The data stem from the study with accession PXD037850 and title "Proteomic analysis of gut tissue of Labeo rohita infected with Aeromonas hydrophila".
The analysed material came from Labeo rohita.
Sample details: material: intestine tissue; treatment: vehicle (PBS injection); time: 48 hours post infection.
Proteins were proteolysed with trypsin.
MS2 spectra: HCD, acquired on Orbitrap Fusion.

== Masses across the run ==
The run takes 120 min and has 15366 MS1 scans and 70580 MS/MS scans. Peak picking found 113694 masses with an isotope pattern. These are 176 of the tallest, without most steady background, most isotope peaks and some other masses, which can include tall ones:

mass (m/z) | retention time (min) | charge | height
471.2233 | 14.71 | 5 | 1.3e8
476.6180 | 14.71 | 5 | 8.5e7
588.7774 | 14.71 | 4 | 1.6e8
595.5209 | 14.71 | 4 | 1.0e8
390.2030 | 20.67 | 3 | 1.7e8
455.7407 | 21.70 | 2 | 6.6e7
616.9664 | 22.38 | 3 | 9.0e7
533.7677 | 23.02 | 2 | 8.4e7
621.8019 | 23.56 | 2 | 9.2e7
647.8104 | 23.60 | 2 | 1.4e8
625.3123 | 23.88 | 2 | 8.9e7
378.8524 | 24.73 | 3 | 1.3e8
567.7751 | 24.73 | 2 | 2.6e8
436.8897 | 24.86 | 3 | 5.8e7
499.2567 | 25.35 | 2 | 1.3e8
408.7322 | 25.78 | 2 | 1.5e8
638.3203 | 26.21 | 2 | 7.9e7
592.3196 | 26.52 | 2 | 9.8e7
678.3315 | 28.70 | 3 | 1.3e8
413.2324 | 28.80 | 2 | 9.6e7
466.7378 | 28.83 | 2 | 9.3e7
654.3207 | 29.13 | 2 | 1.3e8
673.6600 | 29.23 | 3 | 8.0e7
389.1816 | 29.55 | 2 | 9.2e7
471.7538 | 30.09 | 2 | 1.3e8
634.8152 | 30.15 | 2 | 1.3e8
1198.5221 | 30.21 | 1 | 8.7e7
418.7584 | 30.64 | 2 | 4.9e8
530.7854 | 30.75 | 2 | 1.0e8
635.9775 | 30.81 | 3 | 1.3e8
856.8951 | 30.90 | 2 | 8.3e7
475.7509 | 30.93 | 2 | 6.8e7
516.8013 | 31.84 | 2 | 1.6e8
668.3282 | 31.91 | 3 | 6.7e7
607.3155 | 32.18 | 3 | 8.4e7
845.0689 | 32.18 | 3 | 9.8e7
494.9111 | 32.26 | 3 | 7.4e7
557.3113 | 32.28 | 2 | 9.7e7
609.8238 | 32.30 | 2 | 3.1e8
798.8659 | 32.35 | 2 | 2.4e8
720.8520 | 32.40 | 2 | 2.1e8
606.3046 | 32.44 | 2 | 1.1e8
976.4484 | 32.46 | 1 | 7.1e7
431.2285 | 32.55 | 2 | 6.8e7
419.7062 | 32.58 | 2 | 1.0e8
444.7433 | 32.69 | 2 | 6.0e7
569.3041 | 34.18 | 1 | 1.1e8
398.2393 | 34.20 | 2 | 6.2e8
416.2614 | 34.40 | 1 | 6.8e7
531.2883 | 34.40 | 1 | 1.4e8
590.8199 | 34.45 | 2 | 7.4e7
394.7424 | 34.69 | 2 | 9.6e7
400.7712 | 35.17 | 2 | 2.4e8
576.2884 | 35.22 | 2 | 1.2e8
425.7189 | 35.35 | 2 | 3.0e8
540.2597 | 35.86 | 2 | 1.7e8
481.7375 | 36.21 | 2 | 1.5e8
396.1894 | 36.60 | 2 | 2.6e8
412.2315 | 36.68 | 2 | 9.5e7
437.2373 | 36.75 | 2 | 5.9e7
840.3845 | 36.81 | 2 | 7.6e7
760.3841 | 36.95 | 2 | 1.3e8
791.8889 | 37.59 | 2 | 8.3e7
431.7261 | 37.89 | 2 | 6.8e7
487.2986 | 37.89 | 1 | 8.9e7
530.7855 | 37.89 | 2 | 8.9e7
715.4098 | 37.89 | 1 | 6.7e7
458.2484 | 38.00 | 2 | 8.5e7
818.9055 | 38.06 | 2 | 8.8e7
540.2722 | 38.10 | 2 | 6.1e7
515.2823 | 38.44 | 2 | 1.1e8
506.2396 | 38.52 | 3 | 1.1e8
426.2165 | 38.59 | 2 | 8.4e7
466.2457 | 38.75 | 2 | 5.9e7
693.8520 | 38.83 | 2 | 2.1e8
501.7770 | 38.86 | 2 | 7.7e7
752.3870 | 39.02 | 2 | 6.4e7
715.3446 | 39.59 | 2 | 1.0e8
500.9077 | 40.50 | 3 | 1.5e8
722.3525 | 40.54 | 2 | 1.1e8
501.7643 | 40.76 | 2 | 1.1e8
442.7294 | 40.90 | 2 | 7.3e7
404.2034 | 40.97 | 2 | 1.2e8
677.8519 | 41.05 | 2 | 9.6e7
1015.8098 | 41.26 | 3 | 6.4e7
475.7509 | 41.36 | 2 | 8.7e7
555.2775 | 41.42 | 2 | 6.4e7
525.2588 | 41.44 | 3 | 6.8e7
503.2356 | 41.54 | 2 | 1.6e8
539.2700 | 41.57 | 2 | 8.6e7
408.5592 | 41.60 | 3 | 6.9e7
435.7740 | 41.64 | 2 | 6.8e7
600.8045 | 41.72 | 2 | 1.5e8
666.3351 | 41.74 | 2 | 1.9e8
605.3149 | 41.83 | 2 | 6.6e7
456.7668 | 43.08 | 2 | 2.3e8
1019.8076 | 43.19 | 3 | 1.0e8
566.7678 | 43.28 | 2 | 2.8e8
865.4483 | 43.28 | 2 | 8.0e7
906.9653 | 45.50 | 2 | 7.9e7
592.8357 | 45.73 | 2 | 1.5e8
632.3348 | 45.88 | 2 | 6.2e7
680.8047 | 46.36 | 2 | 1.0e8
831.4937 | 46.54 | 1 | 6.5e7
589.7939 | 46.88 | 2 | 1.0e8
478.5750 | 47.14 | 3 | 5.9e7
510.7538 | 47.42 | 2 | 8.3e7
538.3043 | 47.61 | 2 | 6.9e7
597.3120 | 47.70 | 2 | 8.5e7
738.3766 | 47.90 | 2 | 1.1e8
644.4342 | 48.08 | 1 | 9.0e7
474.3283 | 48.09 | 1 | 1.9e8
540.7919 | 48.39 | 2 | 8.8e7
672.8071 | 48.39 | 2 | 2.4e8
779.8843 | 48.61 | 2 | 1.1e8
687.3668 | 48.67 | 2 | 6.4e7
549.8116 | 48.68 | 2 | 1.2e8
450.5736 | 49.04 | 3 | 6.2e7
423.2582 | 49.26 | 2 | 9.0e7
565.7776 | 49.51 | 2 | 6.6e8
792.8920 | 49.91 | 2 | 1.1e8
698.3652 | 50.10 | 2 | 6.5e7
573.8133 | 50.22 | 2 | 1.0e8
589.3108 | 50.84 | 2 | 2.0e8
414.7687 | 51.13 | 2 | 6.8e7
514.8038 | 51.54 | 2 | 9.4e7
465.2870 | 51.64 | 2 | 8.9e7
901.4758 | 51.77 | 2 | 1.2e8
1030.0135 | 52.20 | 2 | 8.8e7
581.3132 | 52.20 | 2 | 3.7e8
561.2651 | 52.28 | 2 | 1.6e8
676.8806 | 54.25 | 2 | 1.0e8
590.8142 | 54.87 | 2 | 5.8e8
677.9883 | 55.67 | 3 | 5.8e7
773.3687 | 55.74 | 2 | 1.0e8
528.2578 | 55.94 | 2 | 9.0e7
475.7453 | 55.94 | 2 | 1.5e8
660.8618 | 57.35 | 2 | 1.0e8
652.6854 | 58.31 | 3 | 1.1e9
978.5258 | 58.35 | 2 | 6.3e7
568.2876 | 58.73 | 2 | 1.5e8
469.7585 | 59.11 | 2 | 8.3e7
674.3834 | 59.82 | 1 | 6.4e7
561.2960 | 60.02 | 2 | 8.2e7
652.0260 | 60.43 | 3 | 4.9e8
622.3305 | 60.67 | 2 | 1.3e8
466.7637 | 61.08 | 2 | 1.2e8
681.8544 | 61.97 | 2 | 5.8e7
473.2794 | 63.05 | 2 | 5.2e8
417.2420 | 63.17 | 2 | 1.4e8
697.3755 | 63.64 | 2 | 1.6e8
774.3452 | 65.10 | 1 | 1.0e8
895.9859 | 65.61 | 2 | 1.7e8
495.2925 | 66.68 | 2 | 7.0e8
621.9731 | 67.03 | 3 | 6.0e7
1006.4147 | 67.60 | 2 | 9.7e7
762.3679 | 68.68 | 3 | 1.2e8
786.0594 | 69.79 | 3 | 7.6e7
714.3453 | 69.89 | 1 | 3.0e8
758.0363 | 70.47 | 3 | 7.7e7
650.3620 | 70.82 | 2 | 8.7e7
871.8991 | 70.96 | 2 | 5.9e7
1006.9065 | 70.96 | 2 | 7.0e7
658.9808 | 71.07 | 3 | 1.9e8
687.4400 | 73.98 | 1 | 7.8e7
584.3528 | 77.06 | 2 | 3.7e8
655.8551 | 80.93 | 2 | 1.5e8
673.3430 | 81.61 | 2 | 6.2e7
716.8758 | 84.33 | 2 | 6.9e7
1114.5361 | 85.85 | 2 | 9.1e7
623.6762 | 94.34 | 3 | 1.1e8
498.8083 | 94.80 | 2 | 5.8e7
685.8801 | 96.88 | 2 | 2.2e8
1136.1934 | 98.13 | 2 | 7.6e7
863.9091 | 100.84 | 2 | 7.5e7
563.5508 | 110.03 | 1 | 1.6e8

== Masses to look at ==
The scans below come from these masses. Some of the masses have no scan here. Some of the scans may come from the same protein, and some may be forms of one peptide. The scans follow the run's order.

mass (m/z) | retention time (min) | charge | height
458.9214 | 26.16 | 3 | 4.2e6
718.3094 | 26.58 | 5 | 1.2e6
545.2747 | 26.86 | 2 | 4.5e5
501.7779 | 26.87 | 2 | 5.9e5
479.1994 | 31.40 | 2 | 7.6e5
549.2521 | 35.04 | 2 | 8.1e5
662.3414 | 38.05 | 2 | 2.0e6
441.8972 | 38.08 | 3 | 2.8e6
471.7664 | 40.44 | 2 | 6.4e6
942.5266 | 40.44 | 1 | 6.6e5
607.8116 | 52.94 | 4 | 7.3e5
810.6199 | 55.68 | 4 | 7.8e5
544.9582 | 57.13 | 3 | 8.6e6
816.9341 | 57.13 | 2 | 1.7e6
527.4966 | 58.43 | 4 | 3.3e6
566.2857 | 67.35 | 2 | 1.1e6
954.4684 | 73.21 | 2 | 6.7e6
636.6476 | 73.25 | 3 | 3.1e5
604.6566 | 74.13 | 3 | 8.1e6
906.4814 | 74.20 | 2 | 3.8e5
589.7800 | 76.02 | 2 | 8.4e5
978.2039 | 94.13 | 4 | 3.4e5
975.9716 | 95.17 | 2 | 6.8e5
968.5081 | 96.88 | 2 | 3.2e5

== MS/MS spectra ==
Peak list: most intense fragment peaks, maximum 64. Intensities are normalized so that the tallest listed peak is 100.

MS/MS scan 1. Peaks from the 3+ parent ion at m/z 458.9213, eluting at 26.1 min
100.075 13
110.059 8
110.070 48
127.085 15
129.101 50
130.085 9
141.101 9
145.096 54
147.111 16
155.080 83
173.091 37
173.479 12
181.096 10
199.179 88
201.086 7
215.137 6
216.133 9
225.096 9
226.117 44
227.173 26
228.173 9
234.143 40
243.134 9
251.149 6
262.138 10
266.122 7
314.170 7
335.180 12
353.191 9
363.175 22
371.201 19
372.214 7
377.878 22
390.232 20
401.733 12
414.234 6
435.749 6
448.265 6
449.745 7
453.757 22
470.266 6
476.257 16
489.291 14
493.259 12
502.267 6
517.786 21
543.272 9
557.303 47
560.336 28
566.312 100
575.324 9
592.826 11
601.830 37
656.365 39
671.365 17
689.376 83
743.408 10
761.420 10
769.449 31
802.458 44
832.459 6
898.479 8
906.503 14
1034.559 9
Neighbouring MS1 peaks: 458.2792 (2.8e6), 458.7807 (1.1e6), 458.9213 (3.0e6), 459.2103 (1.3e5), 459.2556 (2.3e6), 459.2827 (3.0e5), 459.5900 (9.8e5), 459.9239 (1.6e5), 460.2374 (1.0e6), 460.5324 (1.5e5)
Explained peaks: y1 147.111, y2 234.143, y3 371.201, y4 470.266, y5 557.303, y6 656.365, y7 769.449, y8 906.503, y8 2+ 453.757, y10 1034.559, y10 2+ 517.786, y11 2+ 566.312, y11 3+ 377.878, y12 2+ 601.830, b2 173.091, y1-H2O 129.101, y1-NH3 130.085, y3-H2O 353.191, y12-H2O 2+ 592.826, b2-H2O 155.080, b3-H2O 226.117, a2 145.096, a3 216.133, HS internal 225.096, HL internal 251.149, GAH internal 266.122, PGAH internal 363.175, PGAHL internal 476.257, PGAHLV internal 575.324, Imm-H 110.070
Best match: ATAPGAHLVSVHSK (confidence 99%)
Further peaks fit a co-eluting peptide: ILEAVKDK (2+), giving b2 227.173, y2 262.138, y3 390.232, y5 560.336, y6 689.376, y7 802.458

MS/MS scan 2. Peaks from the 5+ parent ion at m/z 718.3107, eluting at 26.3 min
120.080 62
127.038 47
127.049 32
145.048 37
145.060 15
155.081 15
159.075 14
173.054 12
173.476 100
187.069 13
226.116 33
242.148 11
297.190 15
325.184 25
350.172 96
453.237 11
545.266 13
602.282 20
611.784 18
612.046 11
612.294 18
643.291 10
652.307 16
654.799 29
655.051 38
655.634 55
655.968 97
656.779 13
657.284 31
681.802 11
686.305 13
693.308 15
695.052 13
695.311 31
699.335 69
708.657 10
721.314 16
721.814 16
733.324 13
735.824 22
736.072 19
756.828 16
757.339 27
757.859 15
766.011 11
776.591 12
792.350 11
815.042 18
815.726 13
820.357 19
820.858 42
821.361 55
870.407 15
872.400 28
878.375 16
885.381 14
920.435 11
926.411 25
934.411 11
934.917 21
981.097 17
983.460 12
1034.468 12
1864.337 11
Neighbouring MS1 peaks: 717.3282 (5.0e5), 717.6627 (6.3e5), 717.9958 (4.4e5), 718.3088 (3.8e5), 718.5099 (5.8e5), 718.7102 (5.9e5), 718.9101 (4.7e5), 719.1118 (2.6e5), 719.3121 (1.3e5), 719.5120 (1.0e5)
Explained peaks: -
Best match: no peptide assigned

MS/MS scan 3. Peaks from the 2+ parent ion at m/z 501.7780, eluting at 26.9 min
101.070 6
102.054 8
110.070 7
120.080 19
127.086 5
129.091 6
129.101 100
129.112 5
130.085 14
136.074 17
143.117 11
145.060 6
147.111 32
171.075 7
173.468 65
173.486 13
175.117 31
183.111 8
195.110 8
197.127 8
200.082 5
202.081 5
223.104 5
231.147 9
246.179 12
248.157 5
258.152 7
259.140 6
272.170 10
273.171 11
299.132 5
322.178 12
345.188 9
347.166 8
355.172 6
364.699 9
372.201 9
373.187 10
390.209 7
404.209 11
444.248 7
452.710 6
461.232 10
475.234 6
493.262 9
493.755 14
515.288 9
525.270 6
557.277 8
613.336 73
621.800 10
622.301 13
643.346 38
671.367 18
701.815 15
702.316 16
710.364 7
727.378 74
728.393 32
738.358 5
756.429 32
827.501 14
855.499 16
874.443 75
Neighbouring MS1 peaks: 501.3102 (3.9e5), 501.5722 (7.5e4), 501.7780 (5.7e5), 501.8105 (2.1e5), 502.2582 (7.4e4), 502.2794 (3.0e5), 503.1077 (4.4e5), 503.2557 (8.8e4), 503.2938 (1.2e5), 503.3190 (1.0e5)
Explained peaks: y1 175.117, y5 613.336, y6 727.378, y7 874.443, b3 390.209, b2-NH3 259.140, b3-H2O 372.201, b3-NH3 373.187, prec-NH3 2+ 493.262, Imm-F 120.080, Imm-R 129.112
Best match: KFNPNNLR (confidence 80%)

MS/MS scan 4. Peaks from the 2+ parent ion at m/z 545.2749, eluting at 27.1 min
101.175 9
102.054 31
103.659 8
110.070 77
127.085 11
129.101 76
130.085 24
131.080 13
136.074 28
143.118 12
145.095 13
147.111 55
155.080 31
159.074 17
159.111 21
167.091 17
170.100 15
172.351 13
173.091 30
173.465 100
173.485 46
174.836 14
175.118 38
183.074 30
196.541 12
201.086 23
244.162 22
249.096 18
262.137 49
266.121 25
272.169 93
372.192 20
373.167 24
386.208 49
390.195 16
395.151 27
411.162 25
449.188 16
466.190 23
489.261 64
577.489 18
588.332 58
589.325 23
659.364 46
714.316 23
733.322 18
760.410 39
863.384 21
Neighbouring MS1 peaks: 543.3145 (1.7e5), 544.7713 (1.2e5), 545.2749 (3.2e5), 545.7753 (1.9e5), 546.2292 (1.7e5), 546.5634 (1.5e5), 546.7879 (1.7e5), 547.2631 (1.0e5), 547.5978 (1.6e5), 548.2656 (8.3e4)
Explained peaks: y1 147.111, y2 262.137, y3 390.195, y4 489.261, y5 588.332, y6 659.364, y7 760.410, b2 201.086, y1-H2O 129.101, y1-NH3 130.085, y3-NH3 373.167, b2-H2O 183.074, a1 102.054, a2 173.091
Best match: EAETAVVQDK (confidence 99%)

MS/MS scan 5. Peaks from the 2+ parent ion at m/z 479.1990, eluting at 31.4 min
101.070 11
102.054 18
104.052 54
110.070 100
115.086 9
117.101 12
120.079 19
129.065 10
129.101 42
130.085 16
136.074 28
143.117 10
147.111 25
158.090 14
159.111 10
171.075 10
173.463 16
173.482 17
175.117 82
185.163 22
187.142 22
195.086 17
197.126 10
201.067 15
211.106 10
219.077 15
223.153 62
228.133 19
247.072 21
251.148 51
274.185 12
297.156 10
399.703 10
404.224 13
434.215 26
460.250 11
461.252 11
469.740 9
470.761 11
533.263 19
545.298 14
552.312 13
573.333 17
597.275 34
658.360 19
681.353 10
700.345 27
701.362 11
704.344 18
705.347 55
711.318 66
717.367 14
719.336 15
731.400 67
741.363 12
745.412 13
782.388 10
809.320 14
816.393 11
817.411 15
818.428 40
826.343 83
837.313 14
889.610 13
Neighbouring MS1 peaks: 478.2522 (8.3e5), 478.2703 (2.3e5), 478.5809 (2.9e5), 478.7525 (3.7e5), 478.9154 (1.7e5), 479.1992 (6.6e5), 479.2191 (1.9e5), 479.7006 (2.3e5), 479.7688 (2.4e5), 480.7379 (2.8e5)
Explained peaks: y1 175.117, y2 274.185, y3 434.215, y4 597.275, y5 711.318, y6 826.343, b2 247.072, y1-NH3 158.090, y6-NH3 809.320, a2 219.077, Imm-M 104.052, Imm-Y 136.074
Best match: MDNYC[Carbamidomethyl]VR (confidence 99%)

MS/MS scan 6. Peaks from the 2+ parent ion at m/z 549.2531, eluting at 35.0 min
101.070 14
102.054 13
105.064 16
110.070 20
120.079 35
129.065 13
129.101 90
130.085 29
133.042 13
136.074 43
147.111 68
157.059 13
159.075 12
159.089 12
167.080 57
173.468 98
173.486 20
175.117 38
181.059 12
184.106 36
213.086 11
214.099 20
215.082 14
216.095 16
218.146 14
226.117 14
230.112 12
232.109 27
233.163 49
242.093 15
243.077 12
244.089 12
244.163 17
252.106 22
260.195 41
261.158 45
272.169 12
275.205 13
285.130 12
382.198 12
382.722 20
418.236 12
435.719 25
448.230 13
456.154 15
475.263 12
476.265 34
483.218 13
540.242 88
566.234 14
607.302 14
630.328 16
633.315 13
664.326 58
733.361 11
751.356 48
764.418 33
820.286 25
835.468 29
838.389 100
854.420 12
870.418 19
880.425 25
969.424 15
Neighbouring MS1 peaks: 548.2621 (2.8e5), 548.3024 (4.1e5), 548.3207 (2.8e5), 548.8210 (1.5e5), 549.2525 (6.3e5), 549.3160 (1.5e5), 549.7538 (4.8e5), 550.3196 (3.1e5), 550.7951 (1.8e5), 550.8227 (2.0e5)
Explained peaks: y1 147.111, y2 260.195, y4 476.265, y5 607.302, y6 664.326, y7 751.356, y8 838.389, y9 969.424, y1-H2O 129.101, y1-NH3 130.085, b2-H2O 242.093, b2-NH3 243.077, b8-H2O 820.286, a1 101.070, a2 232.109, prec-H2O 2+ 540.242, Imm-E 102.054
Best match: QMSSGMSEIK (confidence 99%)

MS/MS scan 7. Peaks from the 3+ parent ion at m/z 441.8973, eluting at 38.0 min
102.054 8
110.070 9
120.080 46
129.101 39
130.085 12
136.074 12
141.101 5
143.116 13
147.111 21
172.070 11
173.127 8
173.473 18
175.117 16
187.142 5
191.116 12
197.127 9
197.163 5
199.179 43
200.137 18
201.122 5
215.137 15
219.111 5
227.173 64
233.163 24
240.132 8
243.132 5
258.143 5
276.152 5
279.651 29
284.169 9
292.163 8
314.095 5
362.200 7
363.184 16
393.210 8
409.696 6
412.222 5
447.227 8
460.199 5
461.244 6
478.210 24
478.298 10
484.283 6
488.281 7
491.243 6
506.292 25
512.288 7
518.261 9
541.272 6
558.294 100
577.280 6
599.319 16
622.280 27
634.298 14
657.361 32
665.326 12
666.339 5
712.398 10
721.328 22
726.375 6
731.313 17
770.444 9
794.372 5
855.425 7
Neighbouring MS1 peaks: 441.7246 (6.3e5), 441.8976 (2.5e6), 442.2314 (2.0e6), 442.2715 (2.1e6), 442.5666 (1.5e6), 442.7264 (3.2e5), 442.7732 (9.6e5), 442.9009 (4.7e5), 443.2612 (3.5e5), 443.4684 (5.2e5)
Explained peaks: y1 147.111, y2 276.152, y3 363.184, y4 478.210, y5 577.280, y6 634.298, y7 721.328, y8 2+ 409.696, b2 292.163, b3 393.210, b4 506.292, y1-H2O 129.101, y1-NH3 130.085, y2-H2O 258.143, y4-H2O 460.199, b4-H2O 488.281, a4 478.298, Imm-E 102.054, Imm-Y 136.074
Best match: KYTLPSGVDSEK (confidence 99%)

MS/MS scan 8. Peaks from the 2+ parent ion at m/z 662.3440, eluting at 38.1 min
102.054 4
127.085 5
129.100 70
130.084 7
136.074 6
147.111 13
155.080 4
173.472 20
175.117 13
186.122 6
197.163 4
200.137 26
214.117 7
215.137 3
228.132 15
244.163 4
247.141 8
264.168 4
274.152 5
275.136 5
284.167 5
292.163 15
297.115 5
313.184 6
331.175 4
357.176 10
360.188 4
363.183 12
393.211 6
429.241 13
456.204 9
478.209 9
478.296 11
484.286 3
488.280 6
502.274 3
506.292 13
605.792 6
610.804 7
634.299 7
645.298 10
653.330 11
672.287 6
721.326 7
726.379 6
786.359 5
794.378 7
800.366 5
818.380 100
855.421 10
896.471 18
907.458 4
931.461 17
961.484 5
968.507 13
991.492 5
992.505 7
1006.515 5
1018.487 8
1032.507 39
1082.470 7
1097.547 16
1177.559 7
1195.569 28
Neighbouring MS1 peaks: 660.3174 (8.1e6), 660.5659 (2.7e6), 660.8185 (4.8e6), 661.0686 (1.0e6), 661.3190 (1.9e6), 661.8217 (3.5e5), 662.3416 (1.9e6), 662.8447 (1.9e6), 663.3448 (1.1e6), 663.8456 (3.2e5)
The same neutral mass as scan 7, in a different charge state and at about the same time. Shared peaks include that scan's b2, b3, b4, y1, y3, y4, y6 and y7.
Explained peaks: y1 147.111, y3 363.183, y4 478.209, y6 634.299, y7 721.326, y8 818.380, y9 931.461, y10 1032.507, y11 1195.569, b2 292.163, b3 393.211, b4 506.292, b9 961.484, b11 1177.559, y1-H2O 129.100, y1-NH3 130.084, y8-H2O 800.366, b2-H2O 274.152, b2-NH3 275.136, b4-H2O 488.280, a2 264.168, a4 478.296, prec-H2O 2+ 653.330, TL internal 215.137, PSGVD internal 456.204, Imm-E 102.054, Imm-Y 136.074
Best match: KYTLPSGVDSEK (confidence 99%)

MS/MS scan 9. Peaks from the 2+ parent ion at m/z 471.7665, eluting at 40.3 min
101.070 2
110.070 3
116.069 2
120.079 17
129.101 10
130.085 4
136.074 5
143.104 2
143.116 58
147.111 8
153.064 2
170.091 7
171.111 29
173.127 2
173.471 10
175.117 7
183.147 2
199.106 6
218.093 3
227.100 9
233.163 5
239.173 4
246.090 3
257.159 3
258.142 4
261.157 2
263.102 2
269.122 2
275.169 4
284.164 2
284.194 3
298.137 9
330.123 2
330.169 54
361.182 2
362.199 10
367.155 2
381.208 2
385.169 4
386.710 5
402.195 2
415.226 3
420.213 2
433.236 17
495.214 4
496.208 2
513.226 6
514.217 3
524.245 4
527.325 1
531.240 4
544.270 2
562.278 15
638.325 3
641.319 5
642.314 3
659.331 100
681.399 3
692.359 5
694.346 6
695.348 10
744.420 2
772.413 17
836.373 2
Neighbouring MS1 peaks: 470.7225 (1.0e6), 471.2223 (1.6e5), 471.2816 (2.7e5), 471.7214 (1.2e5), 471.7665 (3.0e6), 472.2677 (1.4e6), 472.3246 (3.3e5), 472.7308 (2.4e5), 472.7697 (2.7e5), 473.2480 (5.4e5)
Explained peaks: y1 147.111, y2 275.169, y3 362.199, y4 433.236, y5 562.278, y6 659.331, y6 2+ 330.169, y7 772.413, y7 2+ 386.710, b2 171.111, b3 284.194, y1-H2O 129.101, y1-NH3 130.085, y2-H2O 257.159, y2-NH3 258.142, y4-H2O 415.226, y5-H2O 544.270, y6-H2O 641.319, a2 143.116, PE-CO internal 199.106, PE internal 227.100, PEA internal 298.137, PEAS internal 385.169, PEASQ internal 513.226, Imm-Q 101.070
Best match: GILPEASQK (confidence 99%)

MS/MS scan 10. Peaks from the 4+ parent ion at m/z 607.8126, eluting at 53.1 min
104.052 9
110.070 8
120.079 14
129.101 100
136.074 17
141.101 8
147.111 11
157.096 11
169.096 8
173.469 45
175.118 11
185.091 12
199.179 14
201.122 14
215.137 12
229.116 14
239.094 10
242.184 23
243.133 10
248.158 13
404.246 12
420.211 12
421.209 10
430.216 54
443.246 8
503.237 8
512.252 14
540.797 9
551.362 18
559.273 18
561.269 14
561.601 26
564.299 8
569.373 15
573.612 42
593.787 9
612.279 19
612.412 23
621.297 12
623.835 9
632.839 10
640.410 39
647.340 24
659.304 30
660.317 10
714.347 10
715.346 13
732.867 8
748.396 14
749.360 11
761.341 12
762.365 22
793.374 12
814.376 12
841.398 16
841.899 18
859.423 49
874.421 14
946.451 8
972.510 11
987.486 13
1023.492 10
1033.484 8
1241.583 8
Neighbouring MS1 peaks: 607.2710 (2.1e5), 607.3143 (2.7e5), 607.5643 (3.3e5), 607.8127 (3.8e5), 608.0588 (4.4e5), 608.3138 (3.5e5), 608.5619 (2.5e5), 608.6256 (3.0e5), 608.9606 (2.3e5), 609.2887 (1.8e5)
Explained peaks: y1 147.111, y2 248.158, y4 404.246, y6 647.340, y7 762.365, y8 859.423, y8 2+ 430.216, y9 946.451, y10 1033.484, b2 242.184, b10 2+ 540.797, b12 2+ 632.839, y1-H2O 129.101, y8-H2O 2+ 421.209, b12-H2O 2+ 623.835, b14-H2O 2+ 732.867, Imm-M 104.052
Best match: LKPASGRPLC[Carbamidomethyl]PSMSSPDGWGVTK (confidence 90%)

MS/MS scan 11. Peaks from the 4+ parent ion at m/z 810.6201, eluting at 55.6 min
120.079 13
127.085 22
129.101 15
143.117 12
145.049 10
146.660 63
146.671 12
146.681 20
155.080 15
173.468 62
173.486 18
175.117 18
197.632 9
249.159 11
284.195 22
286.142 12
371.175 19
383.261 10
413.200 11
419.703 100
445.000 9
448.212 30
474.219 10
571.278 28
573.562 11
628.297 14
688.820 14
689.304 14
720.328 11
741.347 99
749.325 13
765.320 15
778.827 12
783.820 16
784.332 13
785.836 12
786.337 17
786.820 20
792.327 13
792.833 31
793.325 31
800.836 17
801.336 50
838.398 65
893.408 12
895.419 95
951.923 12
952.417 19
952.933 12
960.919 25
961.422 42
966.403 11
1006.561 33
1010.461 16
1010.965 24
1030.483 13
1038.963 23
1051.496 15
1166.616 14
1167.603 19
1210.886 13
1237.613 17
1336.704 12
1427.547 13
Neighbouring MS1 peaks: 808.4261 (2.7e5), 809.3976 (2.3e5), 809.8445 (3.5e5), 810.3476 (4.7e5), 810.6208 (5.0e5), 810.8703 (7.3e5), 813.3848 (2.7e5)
Explained peaks: -
Best match: none found

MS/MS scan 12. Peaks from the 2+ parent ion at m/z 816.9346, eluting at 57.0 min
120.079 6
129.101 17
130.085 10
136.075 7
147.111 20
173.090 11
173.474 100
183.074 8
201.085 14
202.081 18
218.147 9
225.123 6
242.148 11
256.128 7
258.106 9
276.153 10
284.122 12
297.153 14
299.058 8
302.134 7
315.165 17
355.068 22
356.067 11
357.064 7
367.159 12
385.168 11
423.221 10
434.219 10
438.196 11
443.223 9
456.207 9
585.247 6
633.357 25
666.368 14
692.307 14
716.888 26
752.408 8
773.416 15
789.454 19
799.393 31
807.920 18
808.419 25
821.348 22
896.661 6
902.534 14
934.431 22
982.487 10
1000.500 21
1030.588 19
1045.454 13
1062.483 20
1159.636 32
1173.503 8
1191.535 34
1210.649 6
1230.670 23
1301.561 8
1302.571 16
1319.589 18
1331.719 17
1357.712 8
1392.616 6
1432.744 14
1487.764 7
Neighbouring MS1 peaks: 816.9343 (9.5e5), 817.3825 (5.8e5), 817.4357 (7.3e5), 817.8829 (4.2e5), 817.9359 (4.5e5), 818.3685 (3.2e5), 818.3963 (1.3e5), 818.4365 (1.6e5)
Explained peaks: y1 147.111, y2 276.153, y3 423.221, y5 633.357, y6 789.454, y7 902.534, y8 1030.588, y9 1159.636, y10 1230.670, y11 1331.719, y11 2+ 666.368, y12 1432.744, y12 2+ 716.888, y13 2+ 752.408, b2 201.085, b3 302.134, b9 1000.500, b11 1210.649, b12 1357.712, y1-H2O 129.101, y1-NH3 130.085, b2-H2O 183.074, b3-H2O 284.122, b4-H2O 385.168, b5-H2O 456.207, b6-H2O 585.247, b9-H2O 982.487, a2 173.090, prec-H2O 2+ 807.920, prec-NH3 2+ 808.419, QL internal 242.148, EQ internal 258.106, Imm-F 120.079
Best match: EATTAEQLRPLFEK (confidence 99%)
Further peaks fit a co-eluting peptide: NSLQEQLEEESEAK (2+), giving b2 202.081, y2 218.147, b3 315.165, y4 434.219, b4 443.223, y6 692.307, y7 821.348, y8 934.431, y9 1062.483, y10 1191.535, y11 1319.589

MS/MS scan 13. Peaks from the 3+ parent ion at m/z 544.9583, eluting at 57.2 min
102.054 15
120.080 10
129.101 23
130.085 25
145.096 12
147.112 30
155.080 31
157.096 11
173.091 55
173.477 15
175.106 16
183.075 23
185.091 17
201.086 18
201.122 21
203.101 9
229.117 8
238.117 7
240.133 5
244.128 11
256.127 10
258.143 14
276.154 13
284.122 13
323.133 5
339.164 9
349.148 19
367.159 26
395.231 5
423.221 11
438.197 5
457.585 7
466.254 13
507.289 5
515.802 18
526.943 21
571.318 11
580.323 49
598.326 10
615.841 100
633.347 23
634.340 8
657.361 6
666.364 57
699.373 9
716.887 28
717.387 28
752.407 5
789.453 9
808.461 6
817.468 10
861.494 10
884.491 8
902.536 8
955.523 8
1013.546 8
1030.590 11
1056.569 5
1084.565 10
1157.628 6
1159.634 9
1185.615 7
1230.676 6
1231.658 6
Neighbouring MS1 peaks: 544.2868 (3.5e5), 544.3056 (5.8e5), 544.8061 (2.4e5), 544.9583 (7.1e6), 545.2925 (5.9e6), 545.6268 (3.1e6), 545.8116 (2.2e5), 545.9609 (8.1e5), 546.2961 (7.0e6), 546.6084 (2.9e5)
Same neutral mass as scan 12, at another charge and at about the same time. The peaks in common include scan 12's y6, y7, y8, y9, y10, y11 2+, y12 2+ and y13 2+.
Explained peaks: y1 147.112, y2 276.154, y3 423.221, y6 789.453, y6 2+ 395.231, y7 902.536, y8 1030.590, y8 2+ 515.802, y9 1159.634, y9 2+ 580.323, y10 1230.676, y10 2+ 615.841, y11 2+ 666.364, y12 2+ 716.887, y13 2+ 752.407, b2 201.086, y1-H2O 129.101, y1-NH3 130.085, y2-H2O 258.143, y8-NH3 2+ 507.289, y9-H2O 2+ 571.318, y11-H2O 2+ 657.361, b2-H2O 183.075, b3-H2O 284.122, a1 102.054, a2 173.091, TT-CO internal 175.106, TT-H2O internal 185.091, TT internal 203.101, Imm-F 120.080, y12 2+ M+1 717.387
Best match: EATTAEQLRPLFEK (confidence 99%)

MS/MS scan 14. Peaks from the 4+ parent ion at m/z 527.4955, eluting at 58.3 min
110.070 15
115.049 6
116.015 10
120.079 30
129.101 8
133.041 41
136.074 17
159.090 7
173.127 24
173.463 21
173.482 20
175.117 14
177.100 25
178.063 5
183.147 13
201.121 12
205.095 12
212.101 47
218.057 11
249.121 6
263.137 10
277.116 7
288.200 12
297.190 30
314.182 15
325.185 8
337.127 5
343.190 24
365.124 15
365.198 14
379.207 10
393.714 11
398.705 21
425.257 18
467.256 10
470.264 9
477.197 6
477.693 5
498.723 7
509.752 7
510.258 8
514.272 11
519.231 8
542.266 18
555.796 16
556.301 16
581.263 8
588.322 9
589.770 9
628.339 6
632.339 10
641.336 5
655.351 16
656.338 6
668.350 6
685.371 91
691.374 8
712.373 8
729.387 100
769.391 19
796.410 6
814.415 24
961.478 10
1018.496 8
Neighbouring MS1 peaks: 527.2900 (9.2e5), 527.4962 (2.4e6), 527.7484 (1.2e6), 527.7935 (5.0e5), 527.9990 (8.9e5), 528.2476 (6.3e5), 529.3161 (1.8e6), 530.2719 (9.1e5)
Explained peaks: y1 175.117, y2 288.200, y3 425.257, y4 588.322, y5 685.371, y5 2+ 343.190, y6 814.415, y7 961.478, y8 1018.496, y8 2+ 509.752, y9 2+ 589.770, b4 379.207, b5 542.266, b6 655.351, b7 712.373, b8 769.391, y5-NH3 668.350, y6-H2O 796.410, y6-H2O 2+ 398.705, y9-NH3 2+ 581.263, a5 514.272, C[Carbamidomethyl]GF internal 365.124, Imm-H 110.070, Imm-F 120.079, Imm-C(cam) 133.041, Imm-Y 136.074, y8 2+ M+1 510.258
Best match: AGIHYIGGC[Carbamidomethyl]C[Carbamidomethyl]GFEPYHIR (confidence 99%)

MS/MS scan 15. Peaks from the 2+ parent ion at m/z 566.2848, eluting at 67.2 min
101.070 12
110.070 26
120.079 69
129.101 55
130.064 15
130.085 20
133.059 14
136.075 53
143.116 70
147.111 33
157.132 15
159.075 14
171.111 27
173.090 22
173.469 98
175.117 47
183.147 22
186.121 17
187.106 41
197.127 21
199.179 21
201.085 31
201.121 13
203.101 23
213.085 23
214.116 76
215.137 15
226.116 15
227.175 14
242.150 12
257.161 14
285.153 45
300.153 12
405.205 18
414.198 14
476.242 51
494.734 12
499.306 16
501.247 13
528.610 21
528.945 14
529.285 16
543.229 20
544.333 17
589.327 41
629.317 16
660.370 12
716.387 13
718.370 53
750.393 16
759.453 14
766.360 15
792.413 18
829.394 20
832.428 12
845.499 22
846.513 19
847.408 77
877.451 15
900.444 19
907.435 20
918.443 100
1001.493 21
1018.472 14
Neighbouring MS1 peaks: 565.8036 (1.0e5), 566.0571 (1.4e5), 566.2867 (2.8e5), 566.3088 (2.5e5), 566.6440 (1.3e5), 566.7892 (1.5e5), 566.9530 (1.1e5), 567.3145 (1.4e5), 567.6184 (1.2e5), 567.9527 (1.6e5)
Explained peaks: y1 175.117, y3 405.205, y4 476.242, y5 589.327, y6 718.370, y7 847.408, y8 918.443, b2 214.116, b3 285.153, b4 414.198, b5 543.229, y7-H2O 829.394, y8-H2O 900.444, a2 186.121, a3 257.161, VAE internal 300.153
Best match: [Carbamyl]-AVAEELATER (confidence 90%)

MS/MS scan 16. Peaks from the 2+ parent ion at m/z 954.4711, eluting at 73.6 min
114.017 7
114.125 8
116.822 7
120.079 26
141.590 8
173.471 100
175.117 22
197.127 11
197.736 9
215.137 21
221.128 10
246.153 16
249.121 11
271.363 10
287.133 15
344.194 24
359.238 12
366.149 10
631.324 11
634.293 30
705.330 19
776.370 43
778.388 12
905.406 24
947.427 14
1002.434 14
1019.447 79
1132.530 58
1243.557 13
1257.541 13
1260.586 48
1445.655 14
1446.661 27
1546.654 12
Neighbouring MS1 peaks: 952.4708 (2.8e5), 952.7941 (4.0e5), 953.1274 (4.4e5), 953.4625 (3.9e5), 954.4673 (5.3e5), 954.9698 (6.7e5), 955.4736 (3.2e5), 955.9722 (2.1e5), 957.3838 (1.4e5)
Explained peaks: y1 175.117, y2 246.153, y3 359.238, y5 634.293, y6 705.330, y7 776.370, y8 905.406, y9 1019.447, y10 1132.530, y11 1260.586, y13 1445.655, b2 215.137, y11-NH3 1243.557, b2-H2O 197.127, b3-H2O 344.194, TF-CO internal 221.128, TF internal 249.121, TGQ internal 287.133, Imm-F 120.079
Best match: LTFTGQQINEAAC[Carbamidomethyl]DLAR (confidence 99%)

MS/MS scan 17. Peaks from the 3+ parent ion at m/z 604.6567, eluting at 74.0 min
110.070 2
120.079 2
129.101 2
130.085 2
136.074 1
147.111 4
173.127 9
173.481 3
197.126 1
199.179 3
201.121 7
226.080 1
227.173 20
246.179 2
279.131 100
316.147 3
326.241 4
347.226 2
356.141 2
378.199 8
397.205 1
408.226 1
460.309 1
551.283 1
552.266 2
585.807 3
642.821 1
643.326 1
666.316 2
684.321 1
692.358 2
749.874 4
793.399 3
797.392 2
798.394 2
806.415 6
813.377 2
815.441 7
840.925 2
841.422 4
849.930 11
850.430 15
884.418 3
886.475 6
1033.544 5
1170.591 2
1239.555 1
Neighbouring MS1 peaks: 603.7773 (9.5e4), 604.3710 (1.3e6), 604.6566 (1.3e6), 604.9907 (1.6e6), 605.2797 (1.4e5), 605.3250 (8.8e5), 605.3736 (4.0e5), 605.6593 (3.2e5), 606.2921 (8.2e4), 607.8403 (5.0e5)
Explained peaks: y1 147.111, y2 246.179, y3 347.226, y4 460.309, y7 815.441, y7 2+ 408.226, y8 886.475, y9 1033.544, y10 2+ 585.807, y11 2+ 642.821, y12 2+ 692.358, y13 2+ 749.874, y14 2+ 806.415, y15 2+ 849.930, b2 201.121, y1-H2O 129.101, y1-NH3 130.085, y15-H2O 2+ 840.925, y15-NH3 2+ 841.422, a2 173.127, SLD internal 316.147, PEE internal 356.141, Imm-H 110.070, Imm-F 120.079, y11 2+ M+1 643.326, y15 2+ M+1 850.430
Best match: ISLDVNHFAPEELTVK (confidence 99%)

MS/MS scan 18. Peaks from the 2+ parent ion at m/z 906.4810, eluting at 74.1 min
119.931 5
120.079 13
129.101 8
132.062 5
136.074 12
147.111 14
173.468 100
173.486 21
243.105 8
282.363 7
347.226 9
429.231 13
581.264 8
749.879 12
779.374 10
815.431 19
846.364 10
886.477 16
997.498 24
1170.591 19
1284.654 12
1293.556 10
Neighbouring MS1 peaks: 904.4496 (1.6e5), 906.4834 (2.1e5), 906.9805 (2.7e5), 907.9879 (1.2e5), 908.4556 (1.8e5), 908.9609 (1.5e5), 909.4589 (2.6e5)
The same neutral mass as scan 17, in a different charge state and at about the same time. Recurring here: that scan's y1, y3, y7, y8 and y13 2+.
Explained peaks: y1 147.111, y3 347.226, y7 815.431, y8 886.477, y10 1170.591, y11 1284.654, y13 2+ 749.879, b4 429.231, b9 997.498, y1-H2O 129.101, Imm-F 120.079
Best match: ISLDVNHFAPEELTVK (confidence 90%)

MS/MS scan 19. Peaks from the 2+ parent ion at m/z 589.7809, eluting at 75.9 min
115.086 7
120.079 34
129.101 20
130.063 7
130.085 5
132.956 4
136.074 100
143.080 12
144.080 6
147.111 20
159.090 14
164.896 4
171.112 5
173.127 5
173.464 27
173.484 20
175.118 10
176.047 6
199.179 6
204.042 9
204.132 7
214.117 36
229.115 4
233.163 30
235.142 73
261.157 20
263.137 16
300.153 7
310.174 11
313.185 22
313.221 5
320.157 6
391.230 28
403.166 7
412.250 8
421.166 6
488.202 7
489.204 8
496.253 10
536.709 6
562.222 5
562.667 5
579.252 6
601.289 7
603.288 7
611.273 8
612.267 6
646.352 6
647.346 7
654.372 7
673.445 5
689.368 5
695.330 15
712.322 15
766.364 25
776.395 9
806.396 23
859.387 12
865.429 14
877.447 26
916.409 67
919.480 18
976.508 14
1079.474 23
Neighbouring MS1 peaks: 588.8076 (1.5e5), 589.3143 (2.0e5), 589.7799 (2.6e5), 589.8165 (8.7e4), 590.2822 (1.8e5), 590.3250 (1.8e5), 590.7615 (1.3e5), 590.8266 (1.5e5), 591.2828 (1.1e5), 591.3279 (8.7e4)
Explained peaks: y1 147.111, y2 310.174, y3 496.253, y4 611.273, y5 712.322, y6 859.387, y7 916.409, y8 1079.474, b2 263.137, b3 320.157, y1-H2O 129.101, y1-NH3 130.085, a2 235.142, GFTD internal 421.166, Imm-F 120.079, Imm-Y 136.074, Imm-W 159.090
Best match: VYGFTDWYK (confidence 99%)

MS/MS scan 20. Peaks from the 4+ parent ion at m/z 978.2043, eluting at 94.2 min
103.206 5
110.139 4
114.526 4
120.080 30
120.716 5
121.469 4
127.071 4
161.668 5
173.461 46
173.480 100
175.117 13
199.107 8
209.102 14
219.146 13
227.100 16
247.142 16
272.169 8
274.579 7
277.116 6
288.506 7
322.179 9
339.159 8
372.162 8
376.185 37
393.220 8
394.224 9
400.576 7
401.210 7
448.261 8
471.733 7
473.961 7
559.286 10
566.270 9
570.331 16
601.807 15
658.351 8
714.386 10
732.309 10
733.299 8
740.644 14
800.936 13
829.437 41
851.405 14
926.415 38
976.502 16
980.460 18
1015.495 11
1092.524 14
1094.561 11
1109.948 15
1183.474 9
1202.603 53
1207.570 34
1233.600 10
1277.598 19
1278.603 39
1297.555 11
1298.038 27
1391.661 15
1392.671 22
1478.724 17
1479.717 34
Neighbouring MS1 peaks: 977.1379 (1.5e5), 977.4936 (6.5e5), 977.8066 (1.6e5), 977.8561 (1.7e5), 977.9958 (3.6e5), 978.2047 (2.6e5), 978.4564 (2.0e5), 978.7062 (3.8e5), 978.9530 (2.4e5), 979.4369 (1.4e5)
Explained peaks: y1 175.117, y2 272.169, y3 401.210, y10 1202.603, y10 2+ 601.807, y11 2+ 658.351, b2 209.102, b3 372.162, b6 732.309, b19 2+ 1109.948, b20 2+ 1183.474, y6-H2O 714.386, FID internal 376.185, Imm-F 120.080
Best match: AHYMTQPLAYHTPDC[Carbamidomethyl]SC[Carbamidomethyl]QGFIDLPEFPFALEPR as its M+1 isotope (confidence 90%)

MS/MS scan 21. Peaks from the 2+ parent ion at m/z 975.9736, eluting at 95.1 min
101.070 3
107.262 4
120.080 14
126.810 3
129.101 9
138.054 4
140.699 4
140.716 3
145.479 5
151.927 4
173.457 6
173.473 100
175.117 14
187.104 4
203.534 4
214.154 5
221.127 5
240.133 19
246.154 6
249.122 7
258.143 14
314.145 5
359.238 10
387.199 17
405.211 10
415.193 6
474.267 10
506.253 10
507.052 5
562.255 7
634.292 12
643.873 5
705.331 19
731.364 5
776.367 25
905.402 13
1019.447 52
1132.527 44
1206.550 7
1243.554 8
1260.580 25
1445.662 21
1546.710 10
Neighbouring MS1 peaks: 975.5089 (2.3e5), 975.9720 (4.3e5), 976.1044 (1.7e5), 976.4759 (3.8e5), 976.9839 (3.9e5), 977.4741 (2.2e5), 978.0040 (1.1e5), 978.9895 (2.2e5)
Relative to scan 16, this peptide measures about 43.01 Da heavier. Recurring here: scan 16's y5, y6, y7, y8, y9, y10, y11 and y13. Moved by the same mass: scan 16's b2 to 258.143.
Explained peaks: y1 175.117, y2 246.154, y3 359.238, y4 474.267, y5 634.292, y6 705.331, y7 776.367, y8 905.402, y9 1019.447, y10 1132.527, y11 1260.580, y13 1445.662, y14 1546.710, b2 258.143, b3 405.211, b4 506.253, y11-NH3 1243.554, b2-H2O 240.133, b3-H2O 387.199, a1 129.101, TF-CO internal 221.127, TF internal 249.122, GQQ internal 314.145, TGQQ internal 415.193, Imm-Q 101.070, Imm-F 120.080
Best match: [Carbamyl]-LTFTGQQINEAAC[Carbamidomethyl]DLAR (confidence 80%)

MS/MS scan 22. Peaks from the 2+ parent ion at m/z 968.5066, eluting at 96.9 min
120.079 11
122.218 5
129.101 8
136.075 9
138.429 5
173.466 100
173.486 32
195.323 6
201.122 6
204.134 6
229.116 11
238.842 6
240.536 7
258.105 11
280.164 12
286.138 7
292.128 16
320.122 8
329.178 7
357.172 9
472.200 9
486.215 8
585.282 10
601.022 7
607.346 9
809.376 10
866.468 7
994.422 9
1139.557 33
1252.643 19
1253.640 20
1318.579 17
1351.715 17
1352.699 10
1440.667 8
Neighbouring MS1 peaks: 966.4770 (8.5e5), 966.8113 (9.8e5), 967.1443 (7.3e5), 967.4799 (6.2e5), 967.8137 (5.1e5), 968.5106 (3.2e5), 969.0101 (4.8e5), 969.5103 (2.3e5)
Explained peaks: y5 607.346, y11 1139.557, y12 1252.643, y13 1351.715, b2 229.116, b4 357.172, b5 486.215, b6 585.282, y1-H2O 129.101, a2 201.122, a4 329.178, AGE internal 258.105, GEV internal 286.138, Imm-F 120.079, y12 M+1 1253.640
Best match: LDAGEVVIGDGGFVFALEK (confidence 90%)

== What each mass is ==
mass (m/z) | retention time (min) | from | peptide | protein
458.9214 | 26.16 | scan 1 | ATAPGAHLVSVHSK | Lectin-like protein (A0A498ML17)
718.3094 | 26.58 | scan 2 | unknown | -
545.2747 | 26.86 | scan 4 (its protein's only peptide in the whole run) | EAETAVVQDK | Poly [ADP-ribose] polymerase (A0ABQ8MCI3) (rests on one peptide)
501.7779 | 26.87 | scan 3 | KFNPNNLR (uncertain) | Lectin-like protein (A0A498ML17), if the peptide is right
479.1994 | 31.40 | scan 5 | MDNYC[Carbamidomethyl]VR | Lectin-like protein (A0A498ML17)
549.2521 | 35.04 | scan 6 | QMSSGMSEIK | Heat shock protein beta-1 (A0ABQ8MQS8)
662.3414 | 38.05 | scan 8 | KYTLPSGVDSEK | Heat shock protein beta-1 (A0ABQ8MQS8)
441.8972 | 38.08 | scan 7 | KYTLPSGVDSEK | Heat shock protein beta-1 (A0ABQ8MQS8)
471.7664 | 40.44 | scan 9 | GILPEASQK | Betaine--homocysteine S-methyltransferase 1 (A0A498LHW4)
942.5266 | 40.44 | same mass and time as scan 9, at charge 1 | GILPEASQK | Betaine--homocysteine S-methyltransferase 1 (A0A498LHW4)
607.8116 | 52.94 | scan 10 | LKPASGRPLC[Carbamidomethyl]PSMSSPDGWGVTK | Betaine--homocysteine S-methyltransferase 1 (A0A498LHW4)
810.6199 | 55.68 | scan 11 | unknown | -
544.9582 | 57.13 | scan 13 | EATTAEQLRPLFEK | Betaine--homocysteine S-methyltransferase 1 (A0A498LHW4)
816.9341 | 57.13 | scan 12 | EATTAEQLRPLFEK | Betaine--homocysteine S-methyltransferase 1 (A0A498LHW4)
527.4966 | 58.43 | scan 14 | AGIHYIGGC[Carbamidomethyl]C[Carbamidomethyl]GFEPYHIR | Betaine--homocysteine S-methyltransferase 1 (A0A498LHW4)
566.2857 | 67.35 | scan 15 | [Carbamyl]-AVAEELATER | Betaine--homocysteine S-methyltransferase 1 (A0A498LHW4)
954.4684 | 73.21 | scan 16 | LTFTGQQINEAAC[Carbamidomethyl]DLAR | Betaine--homocysteine S-methyltransferase 1 (A0A498LHW4)
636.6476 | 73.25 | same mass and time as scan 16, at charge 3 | LTFTGQQINEAAC[Carbamidomethyl]DLAR | Betaine--homocysteine S-methyltransferase 1 (A0A498LHW4)
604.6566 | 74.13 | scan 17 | ISLDVNHFAPEELTVK | Heat shock protein beta-1 (A0ABQ8MQS8)
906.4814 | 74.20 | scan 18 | ISLDVNHFAPEELTVK | Heat shock protein beta-1 (A0ABQ8MQS8)
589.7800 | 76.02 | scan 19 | VYGFTDWYK | Lectin-like protein (A0A498ML17)
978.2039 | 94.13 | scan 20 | AHYMTQPLAYHTPDC[Carbamidomethyl]SC[Carbamidomethyl]QGFIDLPEFPFALEPR as its M+1 isotope | Betaine--homocysteine S-methyltransferase 1 (A0A498LHW4)
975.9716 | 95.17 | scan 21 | [Carbamyl]-LTFTGQQINEAAC[Carbamidomethyl]DLAR (uncertain) | Betaine--homocysteine S-methyltransferase 1 (A0A498LHW4), if the peptide is right
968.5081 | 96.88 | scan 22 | LDAGEVVIGDGGFVFALEK | Betaine--homocysteine S-methyltransferase 1 (A0A498LHW4)

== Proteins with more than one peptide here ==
- Scans 1, 5 and 19: 3 peptides of Lectin-like protein (ROHU_025336, A0A498ML17). These scans cover residues 277-283, 665-673 and 697-710 of its 811 residues. Scan 3 may belong here too.
- Scans 6, 7, 8, 17 and 18: 3 peptides of Heat shock protein beta-1 (H4Q32_003415, A0ABQ8MQS8). These scans cover residues 137-146, 154-169 and 198-209 of its 254 residues.
- Scans 9, 10, 12, 13, 14, 15, 16, 20 and 22: 8 peptides of Betaine--homocysteine S-methyltransferase 1 (ROHU_035422, A0A498LHW4). These scans cover residues 4-22, 138-154, 288-320, 337-373, 401-423 and 433-446 of its 451 residues. Scan 21 may belong here too.